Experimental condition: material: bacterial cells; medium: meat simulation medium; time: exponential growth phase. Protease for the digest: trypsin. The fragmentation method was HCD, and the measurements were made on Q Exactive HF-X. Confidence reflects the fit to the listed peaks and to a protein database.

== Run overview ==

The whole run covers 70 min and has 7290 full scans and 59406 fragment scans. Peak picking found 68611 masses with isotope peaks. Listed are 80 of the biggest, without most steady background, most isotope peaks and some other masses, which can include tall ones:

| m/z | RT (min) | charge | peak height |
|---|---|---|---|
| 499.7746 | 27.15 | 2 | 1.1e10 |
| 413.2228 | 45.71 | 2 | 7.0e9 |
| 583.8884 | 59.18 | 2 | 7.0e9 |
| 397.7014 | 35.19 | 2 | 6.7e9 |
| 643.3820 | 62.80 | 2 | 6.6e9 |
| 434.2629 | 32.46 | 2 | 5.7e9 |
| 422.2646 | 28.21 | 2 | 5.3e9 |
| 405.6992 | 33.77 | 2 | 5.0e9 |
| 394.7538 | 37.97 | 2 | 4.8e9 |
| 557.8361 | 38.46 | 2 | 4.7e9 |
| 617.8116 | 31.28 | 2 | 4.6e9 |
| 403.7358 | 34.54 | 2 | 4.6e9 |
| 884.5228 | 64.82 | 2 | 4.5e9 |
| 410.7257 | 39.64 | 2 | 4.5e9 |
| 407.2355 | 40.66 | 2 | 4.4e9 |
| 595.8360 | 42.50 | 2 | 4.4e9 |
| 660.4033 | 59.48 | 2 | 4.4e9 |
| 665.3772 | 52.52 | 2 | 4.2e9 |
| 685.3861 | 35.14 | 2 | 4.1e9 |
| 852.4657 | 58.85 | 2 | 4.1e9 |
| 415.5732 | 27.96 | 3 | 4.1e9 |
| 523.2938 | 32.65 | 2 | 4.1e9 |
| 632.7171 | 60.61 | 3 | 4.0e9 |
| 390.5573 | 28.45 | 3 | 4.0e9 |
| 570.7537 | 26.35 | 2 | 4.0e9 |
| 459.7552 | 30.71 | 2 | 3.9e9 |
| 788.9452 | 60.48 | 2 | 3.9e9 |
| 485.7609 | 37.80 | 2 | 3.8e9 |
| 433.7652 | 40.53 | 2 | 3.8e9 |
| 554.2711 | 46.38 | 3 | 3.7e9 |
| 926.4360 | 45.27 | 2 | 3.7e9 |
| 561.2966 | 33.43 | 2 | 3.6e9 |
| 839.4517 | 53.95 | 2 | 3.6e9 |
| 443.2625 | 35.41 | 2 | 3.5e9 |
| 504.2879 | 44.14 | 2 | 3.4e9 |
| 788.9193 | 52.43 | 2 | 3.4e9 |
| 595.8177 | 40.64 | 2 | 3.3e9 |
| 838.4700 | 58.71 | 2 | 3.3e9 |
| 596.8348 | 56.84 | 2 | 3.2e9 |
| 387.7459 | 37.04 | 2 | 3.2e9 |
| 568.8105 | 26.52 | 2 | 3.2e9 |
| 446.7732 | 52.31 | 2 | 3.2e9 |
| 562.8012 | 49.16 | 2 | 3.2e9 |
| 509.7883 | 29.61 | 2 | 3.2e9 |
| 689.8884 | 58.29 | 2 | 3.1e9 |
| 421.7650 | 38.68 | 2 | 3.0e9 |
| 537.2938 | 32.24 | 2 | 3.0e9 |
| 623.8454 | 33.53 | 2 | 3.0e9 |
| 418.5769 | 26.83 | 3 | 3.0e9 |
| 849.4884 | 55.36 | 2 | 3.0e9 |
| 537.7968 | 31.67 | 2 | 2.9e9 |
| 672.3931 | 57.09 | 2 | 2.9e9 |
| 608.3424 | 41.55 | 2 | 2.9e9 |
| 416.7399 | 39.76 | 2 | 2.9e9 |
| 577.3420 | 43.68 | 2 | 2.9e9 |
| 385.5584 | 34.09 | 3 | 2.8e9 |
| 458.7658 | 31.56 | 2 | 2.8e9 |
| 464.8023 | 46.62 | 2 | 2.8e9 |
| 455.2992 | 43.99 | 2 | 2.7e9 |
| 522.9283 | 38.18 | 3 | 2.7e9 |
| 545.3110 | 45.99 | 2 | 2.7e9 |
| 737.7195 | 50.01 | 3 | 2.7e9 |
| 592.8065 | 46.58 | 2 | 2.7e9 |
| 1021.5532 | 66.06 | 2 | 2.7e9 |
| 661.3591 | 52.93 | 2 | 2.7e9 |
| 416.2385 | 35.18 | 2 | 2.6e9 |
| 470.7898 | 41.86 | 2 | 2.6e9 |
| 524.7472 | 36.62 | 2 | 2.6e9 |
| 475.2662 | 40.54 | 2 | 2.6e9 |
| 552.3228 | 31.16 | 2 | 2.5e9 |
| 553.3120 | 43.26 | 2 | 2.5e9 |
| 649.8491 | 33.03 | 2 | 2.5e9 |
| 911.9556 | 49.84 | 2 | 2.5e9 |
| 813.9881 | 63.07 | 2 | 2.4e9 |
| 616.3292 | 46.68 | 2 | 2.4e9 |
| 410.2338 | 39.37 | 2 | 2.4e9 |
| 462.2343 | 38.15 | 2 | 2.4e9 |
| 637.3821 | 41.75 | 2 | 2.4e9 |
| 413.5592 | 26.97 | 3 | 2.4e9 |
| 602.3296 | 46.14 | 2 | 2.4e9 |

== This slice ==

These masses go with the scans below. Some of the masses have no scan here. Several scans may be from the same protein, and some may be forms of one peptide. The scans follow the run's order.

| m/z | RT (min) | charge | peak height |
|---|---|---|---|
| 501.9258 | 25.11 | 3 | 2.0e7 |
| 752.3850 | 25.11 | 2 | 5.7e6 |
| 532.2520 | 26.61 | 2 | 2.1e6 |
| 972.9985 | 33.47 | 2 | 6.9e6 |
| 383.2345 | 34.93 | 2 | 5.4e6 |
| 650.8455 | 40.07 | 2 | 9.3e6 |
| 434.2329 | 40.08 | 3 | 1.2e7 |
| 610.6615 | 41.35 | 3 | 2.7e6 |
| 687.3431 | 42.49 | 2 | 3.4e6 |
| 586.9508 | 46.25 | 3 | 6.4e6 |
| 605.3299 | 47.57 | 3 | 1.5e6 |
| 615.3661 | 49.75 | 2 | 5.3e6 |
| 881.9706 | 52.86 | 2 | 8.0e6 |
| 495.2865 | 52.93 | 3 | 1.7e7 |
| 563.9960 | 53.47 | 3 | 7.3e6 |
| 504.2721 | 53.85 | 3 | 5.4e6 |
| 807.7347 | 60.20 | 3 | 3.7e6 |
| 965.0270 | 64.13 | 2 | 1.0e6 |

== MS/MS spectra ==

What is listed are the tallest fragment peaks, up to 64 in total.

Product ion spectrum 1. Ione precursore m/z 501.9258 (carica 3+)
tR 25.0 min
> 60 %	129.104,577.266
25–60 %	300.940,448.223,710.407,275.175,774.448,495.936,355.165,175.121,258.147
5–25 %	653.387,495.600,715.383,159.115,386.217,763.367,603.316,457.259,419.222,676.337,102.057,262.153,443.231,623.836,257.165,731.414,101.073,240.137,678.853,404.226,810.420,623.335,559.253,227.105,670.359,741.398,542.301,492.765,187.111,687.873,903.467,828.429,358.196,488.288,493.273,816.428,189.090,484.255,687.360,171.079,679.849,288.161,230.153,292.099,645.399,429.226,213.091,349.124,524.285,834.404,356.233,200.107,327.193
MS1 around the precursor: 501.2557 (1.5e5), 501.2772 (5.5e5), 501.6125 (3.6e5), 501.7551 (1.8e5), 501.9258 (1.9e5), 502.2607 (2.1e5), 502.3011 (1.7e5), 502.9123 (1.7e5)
Matched peaks:
y1: 175.121
y2: 262.153
y4: 448.223
y5: 577.266
y6: 676.337
y7: 763.367
y8: 834.404
b3: 356.233
b5: 542.301
b6: 670.359
b7: 741.398
b8: 828.429
y5-H2O: 559.253
b5-H2O: 524.285
b8-H2O: 810.420
internal ASV-H2O: 240.137
internal ASV: 258.147
imm. Q: 101.073
imm. E: 102.057
Proposed sequence: KVQDAQASVEGESR (0.98)

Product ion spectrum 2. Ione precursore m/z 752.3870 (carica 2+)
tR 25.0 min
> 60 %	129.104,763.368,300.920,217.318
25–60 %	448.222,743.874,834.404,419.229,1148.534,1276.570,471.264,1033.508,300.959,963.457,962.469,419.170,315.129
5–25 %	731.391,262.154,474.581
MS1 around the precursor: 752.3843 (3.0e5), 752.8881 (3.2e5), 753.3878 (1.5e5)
Same neutral mass as scan 1, at another charge and at about the same time. Recurring here: scan 1's y2, y4, y7 and y8.
Matched peaks:
y2: 262.154
y4: 448.222
y7: 763.368
y8: 834.404
y9: 962.469
y10: 1033.508
y11: 1148.534
b4: 471.264
precursor-NH3 2+: 743.874
Proposed sequence: KVQDAQASVEGESR (0.99)

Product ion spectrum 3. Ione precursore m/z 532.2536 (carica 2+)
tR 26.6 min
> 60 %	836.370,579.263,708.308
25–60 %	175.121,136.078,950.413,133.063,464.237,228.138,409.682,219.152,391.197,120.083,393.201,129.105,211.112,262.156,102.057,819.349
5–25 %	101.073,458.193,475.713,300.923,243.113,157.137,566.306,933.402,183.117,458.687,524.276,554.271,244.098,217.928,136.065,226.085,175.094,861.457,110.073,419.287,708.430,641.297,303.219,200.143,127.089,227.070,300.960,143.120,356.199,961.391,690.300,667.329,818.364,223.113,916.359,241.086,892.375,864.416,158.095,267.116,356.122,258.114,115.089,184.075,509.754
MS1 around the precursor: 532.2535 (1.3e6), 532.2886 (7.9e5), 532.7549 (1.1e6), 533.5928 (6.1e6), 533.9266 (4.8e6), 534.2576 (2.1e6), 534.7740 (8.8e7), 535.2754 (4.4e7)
Matched peaks:
y1: 175.121
y2: 262.156
y3: 393.201
y4: 464.237
y5: 579.263
y6: 708.308
y7: 836.370
y8: 950.413
y8 2+: 475.713
b2: 228.138
b3: 356.199
y1-NH3: 158.095
y6-H2O: 690.300
y7-H2O: 818.364
y7-NH3: 819.349
y7-H2O 2+: 409.682
b2-NH3: 211.112
a2: 200.143
imm. Q: 101.073
imm. E: 102.057
Proposed sequence: INQEDAMSR (0.99)

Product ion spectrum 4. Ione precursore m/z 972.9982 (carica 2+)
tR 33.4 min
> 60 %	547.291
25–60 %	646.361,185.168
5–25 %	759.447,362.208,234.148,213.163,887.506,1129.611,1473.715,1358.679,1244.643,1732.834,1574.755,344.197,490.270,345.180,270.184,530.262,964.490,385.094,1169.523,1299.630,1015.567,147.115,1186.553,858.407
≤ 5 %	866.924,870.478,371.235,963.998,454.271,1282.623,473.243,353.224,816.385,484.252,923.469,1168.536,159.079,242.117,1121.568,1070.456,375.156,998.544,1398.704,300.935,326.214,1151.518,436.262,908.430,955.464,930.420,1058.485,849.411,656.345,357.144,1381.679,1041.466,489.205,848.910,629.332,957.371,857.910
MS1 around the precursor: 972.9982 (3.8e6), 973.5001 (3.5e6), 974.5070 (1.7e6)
Matched peaks:
y1: 147.115
y2: 234.148
y3: 362.208
y4: 490.270
y5: 547.291
y6: 646.361
y7: 759.447
y8: 887.506
y9: 1015.567
y10: 1129.611
y11: 1244.643
y12: 1358.679
y13: 1473.715
y14: 1574.755
y16: 1732.834
y16 2+: 866.924
y17 2+: 923.469
b2: 213.163
b3: 270.184
b4: 371.235
b8: 816.385
b9: 930.420
b10: 1058.485
b11: 1186.553
b12: 1299.630
b13: 1398.704
y3-H2O: 344.197
y3-NH3: 345.180
y4-NH3: 473.243
y5-NH3: 530.262
y6-NH3: 629.332
y8-NH3: 870.478
y9-NH3: 998.544
y16-H2O 2+: 857.910
y16-NH3 2+: 858.407
b4-H2O: 353.224
b5-H2O: 454.271
b10-NH3: 1041.466
b11-H2O: 1168.536
b11-NH3: 1169.523
b13-NH3: 1381.679
a2: 185.168
precursor-H2O 2+: 963.998
precursor-NH3 2+: 964.490
internal GT: 159.079
internal GTTD: 375.156
Proposed sequence: VIGTTDNDNQQIVGQQSK (0.99)

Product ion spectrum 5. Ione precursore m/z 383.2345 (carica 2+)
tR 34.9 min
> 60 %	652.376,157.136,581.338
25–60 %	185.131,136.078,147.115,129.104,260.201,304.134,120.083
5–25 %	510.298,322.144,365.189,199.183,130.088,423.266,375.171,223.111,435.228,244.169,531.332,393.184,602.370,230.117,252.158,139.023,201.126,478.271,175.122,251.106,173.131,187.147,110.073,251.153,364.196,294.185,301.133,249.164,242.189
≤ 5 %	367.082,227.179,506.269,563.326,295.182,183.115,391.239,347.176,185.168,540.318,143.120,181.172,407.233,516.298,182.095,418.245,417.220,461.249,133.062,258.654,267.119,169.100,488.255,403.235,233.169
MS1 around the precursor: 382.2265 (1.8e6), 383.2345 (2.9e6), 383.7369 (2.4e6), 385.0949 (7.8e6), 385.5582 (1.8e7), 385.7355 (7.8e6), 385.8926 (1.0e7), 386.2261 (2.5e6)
Matched peaks:
y1: 147.115
y2: 260.201
y3: 423.266
y4: 510.298
y5: 581.338
y6: 652.376
b2: 185.131
b5: 506.269
y1-H2O: 129.104
y1-NH3: 130.088
y2-H2O: 242.189
y5-H2O: 563.326
b5-H2O: 488.255
a2: 157.136
a5: 478.271
internal SY-CO: 223.111
internal AAS: 230.117
internal SY: 251.106
internal ASY-H2O: 304.134
internal ASY: 322.144
internal AASY: 393.184
internal ASYL: 435.228
imm. Y: 136.078
Proposed sequence: LAASYLK (0.99)

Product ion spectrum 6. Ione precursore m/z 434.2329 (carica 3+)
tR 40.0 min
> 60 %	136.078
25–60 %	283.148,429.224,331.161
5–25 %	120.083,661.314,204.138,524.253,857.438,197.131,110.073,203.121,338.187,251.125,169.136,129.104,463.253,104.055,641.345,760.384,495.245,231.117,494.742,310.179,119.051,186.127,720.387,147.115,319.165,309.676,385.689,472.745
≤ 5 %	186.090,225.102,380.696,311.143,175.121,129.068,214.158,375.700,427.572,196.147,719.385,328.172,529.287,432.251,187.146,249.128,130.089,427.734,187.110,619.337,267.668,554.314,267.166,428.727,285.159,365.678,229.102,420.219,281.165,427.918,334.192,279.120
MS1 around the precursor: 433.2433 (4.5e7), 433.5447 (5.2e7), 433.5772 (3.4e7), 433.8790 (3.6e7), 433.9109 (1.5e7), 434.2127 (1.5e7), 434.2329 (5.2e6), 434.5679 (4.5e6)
Matched peaks:
y1: 175.121
y4: 554.314
y5: 641.345
y7 2+: 427.734
y8 2+: 463.253
b4-H2O: 429.224
a2: 249.128
imm. H: 110.073
imm. F: 120.083
Proposed sequence: EFVANVSHELR (0.90)

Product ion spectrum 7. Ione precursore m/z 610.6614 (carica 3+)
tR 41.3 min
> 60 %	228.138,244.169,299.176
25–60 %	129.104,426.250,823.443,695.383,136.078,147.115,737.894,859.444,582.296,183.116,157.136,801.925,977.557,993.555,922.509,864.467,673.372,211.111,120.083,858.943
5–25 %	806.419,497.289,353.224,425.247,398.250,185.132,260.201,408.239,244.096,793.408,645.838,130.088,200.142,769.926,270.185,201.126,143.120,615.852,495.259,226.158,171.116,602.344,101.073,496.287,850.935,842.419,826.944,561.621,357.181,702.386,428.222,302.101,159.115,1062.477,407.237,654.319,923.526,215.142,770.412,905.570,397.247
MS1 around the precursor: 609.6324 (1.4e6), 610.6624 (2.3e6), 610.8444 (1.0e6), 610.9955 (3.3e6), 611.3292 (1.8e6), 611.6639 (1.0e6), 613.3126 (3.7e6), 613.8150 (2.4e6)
Matched peaks:
y1: 147.115
y2: 260.201
y11 2+: 615.852
y12 2+: 673.372
y13 2+: 737.894
y14 2+: 801.925
y15 2+: 858.943
b2: 228.138
y1-H2O: 129.104
y1-NH3: 130.088
y14-CH4SO 2+: 769.926
y14-NH3 2+: 793.408
y15-CH4SO 2+: 826.944
b2-NH3: 211.111
a2: 200.142
imm. Q: 101.073
y15 2+ M+1: 859.444
Proposed sequence: INQEDAM[Oxidation]SRPIAEVLK (0.90)
Probably mixed in: LNAVQLSYNAK (2+), giving b3 299.176, y5 582.296, y6 695.383, y7 823.443, y8 922.509, y9 993.555

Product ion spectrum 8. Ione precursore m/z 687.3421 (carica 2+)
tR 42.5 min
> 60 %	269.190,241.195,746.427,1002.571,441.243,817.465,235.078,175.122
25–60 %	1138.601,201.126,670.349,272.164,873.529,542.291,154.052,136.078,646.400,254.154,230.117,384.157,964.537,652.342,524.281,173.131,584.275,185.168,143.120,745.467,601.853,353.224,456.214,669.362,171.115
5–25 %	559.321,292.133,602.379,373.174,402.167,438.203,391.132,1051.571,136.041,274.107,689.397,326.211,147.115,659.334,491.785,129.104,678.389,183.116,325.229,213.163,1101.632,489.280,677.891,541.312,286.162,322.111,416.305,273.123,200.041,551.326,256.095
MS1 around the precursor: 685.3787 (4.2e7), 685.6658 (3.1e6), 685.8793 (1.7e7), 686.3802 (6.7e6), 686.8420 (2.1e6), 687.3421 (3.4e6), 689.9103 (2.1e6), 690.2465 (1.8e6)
Matched peaks:
y1: 175.122
y4: 489.280
y7: 746.427
y8: 817.465
y9: 964.537
y10: 1051.571
y11: 1138.601
b2: 235.078
b3: 322.111
b4-H2O: 391.132
Proposed sequence: SM[Oxidation]SSFAGSLTNVR via the M+1 peak (0.99)

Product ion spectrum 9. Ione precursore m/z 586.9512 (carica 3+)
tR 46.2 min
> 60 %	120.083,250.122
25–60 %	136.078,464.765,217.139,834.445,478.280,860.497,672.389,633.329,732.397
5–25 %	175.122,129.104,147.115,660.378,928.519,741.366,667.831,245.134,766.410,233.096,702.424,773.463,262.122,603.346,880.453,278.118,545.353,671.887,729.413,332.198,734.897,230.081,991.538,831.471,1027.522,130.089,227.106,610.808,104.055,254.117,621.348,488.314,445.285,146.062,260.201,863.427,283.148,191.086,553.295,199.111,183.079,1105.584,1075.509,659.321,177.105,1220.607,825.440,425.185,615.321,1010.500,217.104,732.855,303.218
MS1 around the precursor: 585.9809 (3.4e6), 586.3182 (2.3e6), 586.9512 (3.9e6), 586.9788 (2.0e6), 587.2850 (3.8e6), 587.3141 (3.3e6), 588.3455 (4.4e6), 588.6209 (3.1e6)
Matched peaks:
y1: 175.122
y2: 303.218
y4: 545.353
y5: 660.378
y6: 773.463
y7: 860.497
y8: 991.538
y9: 1105.584
y9 2+: 553.295
y10: 1220.607
y10 2+: 610.808
y11 2+: 667.831
y12 2+: 741.366
b2: 278.118
b3: 425.185
y11-NH3 2+: 659.321
y12-NH3 2+: 732.855
a2: 250.122
internal ND: 230.081
internal FN: 262.122
imm. M: 104.055
imm. F: 120.083
imm. Y: 136.078
Proposed sequence: NYFNDNMSLDEIKR (0.99)

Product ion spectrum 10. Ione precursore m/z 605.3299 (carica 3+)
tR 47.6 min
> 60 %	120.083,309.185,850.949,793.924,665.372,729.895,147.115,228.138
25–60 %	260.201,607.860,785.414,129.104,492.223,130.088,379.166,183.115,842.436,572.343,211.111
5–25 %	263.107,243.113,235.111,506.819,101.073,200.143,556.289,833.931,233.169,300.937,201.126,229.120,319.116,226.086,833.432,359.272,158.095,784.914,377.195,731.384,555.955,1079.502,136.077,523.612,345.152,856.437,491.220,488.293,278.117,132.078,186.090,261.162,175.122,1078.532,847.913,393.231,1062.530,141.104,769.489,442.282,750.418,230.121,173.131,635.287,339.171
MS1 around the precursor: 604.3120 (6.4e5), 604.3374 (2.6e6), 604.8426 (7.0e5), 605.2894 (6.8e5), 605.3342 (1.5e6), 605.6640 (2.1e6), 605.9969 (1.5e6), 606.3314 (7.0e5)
Against scan 7, this peptide measures about 15.99 Da lighter. Shared peaks include that scan's b2, y1 and y2. Moved by the same mass, divided by the ion's charge: scan 7's y11 2+ to 607.860, y12 2+ to 665.372, y13 2+ to 729.895, y14 2+ to 793.924, y15 2+ to 850.949.
Matched peaks:
y1: 147.115
y2: 260.201
y3: 359.272
y7: 769.489
y9 2+: 506.819
y10 2+: 572.343
y11 2+: 607.860
y12 2+: 665.372
y13 2+: 729.895
y14 2+: 793.924
y15 2+: 850.949
b2: 228.138
y1-H2O: 129.104
y1-NH3: 130.088
y14-H2O 2+: 784.914
y14-NH3 2+: 785.414
y15-NH3 2+: 842.436
b2-NH3: 211.111
b3-NH3: 339.171
a2: 200.143
internal EV-CO: 201.126
internal EV: 229.120
internal NQ: 243.113
imm. Q: 101.073
Proposed sequence: INQEDAMSRPIAEVLK (0.99)

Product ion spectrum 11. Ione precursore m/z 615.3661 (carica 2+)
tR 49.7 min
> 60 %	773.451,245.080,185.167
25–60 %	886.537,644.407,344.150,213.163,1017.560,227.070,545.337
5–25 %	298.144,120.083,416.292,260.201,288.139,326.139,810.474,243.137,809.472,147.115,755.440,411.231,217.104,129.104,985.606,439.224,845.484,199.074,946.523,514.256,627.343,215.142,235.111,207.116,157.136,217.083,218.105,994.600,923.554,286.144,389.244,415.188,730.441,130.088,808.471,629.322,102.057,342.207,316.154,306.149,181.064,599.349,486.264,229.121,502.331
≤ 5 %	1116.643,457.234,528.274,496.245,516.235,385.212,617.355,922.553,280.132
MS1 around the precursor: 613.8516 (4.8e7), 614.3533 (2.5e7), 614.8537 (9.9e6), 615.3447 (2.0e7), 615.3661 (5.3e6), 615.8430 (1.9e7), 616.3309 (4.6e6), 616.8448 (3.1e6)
Matched peaks:
y1: 147.115
y3: 389.244
y4: 502.331
y5: 617.355
y6: 730.441
y8: 946.523
y9: 1017.560
b2: 213.163
y1-H2O: 129.104
y1-NH3: 130.088
y5-H2O: 599.349
a2: 185.167
internal IDI: 342.207
imm. E: 102.057
Proposed sequence: IVATDIDIIEK (0.90)
Probably mixed in: EDVIEVEGVIK (2+), giving b2 245.080, y2 260.201, b3 344.150, y4 416.292, b4 457.234, y5 545.337, y6 644.407, y7 773.451, y8 886.537, y9 985.606

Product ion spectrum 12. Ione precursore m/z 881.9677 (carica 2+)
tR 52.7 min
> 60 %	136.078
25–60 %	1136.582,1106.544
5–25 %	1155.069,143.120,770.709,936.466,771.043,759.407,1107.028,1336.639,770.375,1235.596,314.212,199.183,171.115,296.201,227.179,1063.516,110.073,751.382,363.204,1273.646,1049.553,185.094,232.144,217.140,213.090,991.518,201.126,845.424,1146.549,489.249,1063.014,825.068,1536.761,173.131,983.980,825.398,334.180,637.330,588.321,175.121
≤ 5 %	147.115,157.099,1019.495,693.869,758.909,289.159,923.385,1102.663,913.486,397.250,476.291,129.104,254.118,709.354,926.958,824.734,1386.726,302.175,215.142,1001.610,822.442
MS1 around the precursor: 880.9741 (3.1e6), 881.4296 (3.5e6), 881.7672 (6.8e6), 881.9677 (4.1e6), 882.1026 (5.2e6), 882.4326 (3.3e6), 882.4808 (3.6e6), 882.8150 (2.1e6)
Matched peaks:
y1: 175.121
y3: 363.204
y4: 476.291
y9: 991.518
y10: 1106.544
y11: 1235.596
y12: 1336.639
y14: 1536.761
b2: 227.179
b3: 314.212
b3-H2O: 296.201
a2: 199.183
internal SLT: 302.175
Proposed sequence: ILSLTEN[Deamidated]GTDEIISTR (0.99)

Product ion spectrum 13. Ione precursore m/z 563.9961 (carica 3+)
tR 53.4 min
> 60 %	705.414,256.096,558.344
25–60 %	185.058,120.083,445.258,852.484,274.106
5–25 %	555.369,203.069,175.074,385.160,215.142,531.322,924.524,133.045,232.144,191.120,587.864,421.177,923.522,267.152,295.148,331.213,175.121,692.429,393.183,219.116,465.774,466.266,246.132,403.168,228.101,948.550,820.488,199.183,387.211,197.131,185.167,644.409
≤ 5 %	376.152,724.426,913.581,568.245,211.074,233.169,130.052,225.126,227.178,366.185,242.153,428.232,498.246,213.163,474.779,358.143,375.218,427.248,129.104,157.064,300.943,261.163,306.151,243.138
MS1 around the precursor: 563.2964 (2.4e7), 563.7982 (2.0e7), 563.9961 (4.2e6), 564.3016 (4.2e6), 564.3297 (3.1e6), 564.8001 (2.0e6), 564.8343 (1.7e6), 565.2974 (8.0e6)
Matched peaks:
y1: 175.121
y5: 555.369
y6: 692.429
y7: 820.488
y8: 948.550
y8 2+: 474.779
y9 2+: 531.322
y10 2+: 587.864
y11 2+: 644.409
y12 2+: 724.426
b2: 243.138
b3: 403.168
y8-NH3 2+: 466.266
b2-H2O: 225.126
b3-H2O: 385.160
b4-H2O: 498.246
b7-H2O: 852.484
a2: 215.142
imm. C(cam): 133.045
Proposed sequence: ELC[Carbamidomethyl]LLIQQHPGLLR (0.99)
Probably mixed in: DSAFFINVGR (2+), giving b2 203.069, y2 232.144, b3 274.106, y3 331.213, b4 421.177, y4 445.258, y5 558.344, b5 568.245, y6 705.414, y8 923.522

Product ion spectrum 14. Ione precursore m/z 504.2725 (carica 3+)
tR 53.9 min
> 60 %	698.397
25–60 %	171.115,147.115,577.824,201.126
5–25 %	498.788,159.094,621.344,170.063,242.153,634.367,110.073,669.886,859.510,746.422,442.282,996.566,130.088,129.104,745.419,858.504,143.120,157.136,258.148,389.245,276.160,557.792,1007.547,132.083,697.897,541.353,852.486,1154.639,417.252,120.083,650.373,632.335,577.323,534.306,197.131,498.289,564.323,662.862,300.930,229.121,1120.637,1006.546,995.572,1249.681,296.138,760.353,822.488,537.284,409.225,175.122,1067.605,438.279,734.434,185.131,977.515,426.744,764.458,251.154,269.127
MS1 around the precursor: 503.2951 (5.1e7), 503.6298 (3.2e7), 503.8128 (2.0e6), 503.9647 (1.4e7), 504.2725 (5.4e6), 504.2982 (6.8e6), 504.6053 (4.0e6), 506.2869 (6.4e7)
Matched peaks:
y1: 175.122
y3: 417.252
y4: 564.323
y5: 621.344
y6: 734.434
y8: 977.515
y9 2+: 557.792
y11 2+: 662.862
b6-NH3: 760.353
imm. H: 110.073
imm. F: 120.083
imm. W: 159.094
Proposed sequence: WPLHDQLGFLER (0.90)
Probably mixed in: LGALSAHLLQDLEK (3+), giving y1 147.115, b2 171.115, b3 242.153, y2 276.160, y3 389.245, y5 632.335, b7 650.373, y6 745.419, y7 858.504, y8 995.572

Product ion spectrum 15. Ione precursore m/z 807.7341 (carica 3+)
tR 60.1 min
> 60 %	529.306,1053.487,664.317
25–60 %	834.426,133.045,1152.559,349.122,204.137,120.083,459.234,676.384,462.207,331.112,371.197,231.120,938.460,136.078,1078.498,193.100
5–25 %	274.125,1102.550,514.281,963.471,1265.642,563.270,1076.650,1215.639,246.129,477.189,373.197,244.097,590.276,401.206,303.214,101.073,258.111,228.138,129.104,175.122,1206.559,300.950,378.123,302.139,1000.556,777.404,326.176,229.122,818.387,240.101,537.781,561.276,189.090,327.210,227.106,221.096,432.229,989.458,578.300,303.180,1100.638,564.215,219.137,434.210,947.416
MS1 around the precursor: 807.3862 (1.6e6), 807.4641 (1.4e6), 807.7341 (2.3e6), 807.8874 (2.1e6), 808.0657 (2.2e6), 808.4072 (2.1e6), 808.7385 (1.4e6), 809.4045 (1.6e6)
Matched peaks:
y1: 175.122
y2: 303.180
y3: 432.229
y4: 563.270
y5: 664.317
y6: 777.404
y7: 834.426
y8: 963.471
y9: 1078.498
y10: 1206.559
b2: 221.096
b8: 989.458
b9: 1102.550
b10: 1215.639
a2: 193.100
internal EGIT: 401.206
imm. Q: 101.073
imm. F: 120.083
imm. Y: 136.078
Proposed sequence: GYFQDIHQLLQDEGITMEQR (0.99)

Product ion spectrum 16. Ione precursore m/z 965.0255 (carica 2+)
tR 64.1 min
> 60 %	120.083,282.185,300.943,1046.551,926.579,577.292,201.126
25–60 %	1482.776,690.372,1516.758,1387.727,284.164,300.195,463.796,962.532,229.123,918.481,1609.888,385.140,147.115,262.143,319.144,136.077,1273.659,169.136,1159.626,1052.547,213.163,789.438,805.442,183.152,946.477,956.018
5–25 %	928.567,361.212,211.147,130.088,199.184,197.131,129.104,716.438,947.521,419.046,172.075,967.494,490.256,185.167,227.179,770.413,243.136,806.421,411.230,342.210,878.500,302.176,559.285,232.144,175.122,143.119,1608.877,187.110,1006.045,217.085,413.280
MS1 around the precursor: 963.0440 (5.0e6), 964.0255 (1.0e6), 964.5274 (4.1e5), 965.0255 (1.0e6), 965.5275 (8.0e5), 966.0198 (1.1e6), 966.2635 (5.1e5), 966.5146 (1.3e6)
Matched peaks:
y1: 147.115
y2: 262.143
y3: 361.212
y4: 490.256
y5: 577.292
y6: 690.372
y7: 789.438
y8: 918.481
y9: 1046.551
y10: 1159.626
y11: 1273.659
y12: 1387.727
y13: 1516.758
b2: 187.110
b3: 300.195
b4: 413.280
b7: 770.413
y1-H2O: 129.104
y1-NH3: 130.088
y5-H2O: 559.285
y14-H2O 2+: 806.421
b3-H2O: 282.185
precursor-H2O 2+: 956.018
Proposed sequence: VSLLENNIQEVISEVDK (0.99)

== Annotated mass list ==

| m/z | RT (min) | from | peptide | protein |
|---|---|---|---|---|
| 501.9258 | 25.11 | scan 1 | KVQDAQASVEGESR | walK |
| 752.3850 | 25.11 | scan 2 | KVQDAQASVEGESR | walK |
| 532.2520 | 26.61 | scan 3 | INQEDAMSR | walK |
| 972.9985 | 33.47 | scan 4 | VIGTTDNDNQQIVGQQSK | walK |
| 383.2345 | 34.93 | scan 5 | LAASYLK | Uncharacterized protein (A0A1D2LTS1) |
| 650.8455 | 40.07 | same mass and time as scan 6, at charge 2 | EFVANVSHELR | walK |
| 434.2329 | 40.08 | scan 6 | EFVANVSHELR | walK |
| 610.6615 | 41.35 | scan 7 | INQEDAM[Oxidation]SRPIAEVLK | walK |
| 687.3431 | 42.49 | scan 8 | SM[Oxidation]SSFAGSLTNVR via the M+1 peak | walK |
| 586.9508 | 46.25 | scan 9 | NYFNDNMSLDEIKR | spxA |
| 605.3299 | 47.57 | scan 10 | INQEDAMSRPIAEVLK | walK |
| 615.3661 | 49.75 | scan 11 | IVATDIDIIEK | Uncharacterized protein (A0A1D2LTS1) |
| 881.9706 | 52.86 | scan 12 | ILSLTEN[Deamidated]GTDEIISTR | spxA |
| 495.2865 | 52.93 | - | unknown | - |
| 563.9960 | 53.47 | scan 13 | ELC[Carbamidomethyl]LLIQQHPGLLR | spxA |
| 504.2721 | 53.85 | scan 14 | WPLHDQLGFLER | Uncharacterized protein (A0A1D2LTS1) |
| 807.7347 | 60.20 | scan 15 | GYFQDIHQLLQDEGITMEQR | Uncharacterized protein (A0A1D2LTS1) |
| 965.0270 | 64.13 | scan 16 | VSLLENNIQEVISEVDK | walK |

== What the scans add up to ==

- Scans 1, 2, 3, 4, 6, 7, 8, 10 and 16: 7 peptides of histidine kinase (walK, A0A1D2K437). These scans cover residues 53-69, 89-101, 112-129, 259-272, 307-322 and 388-398 of its 619 residues.
- Scans 5, 11, 14 and 15: 4 peptides of Uncharacterized protein (CNY62_01320, A0A1D2LTS1). These scans cover residues 53-70, 120-131 and 139-158 of its 286 residues.
- Scans 9, 12 and 13: 3 peptides of Global transcriptional regulator Spx (spxA, A0A1D2L8A5). These scans cover residues 31-60 and 78-91 of its 135 residues.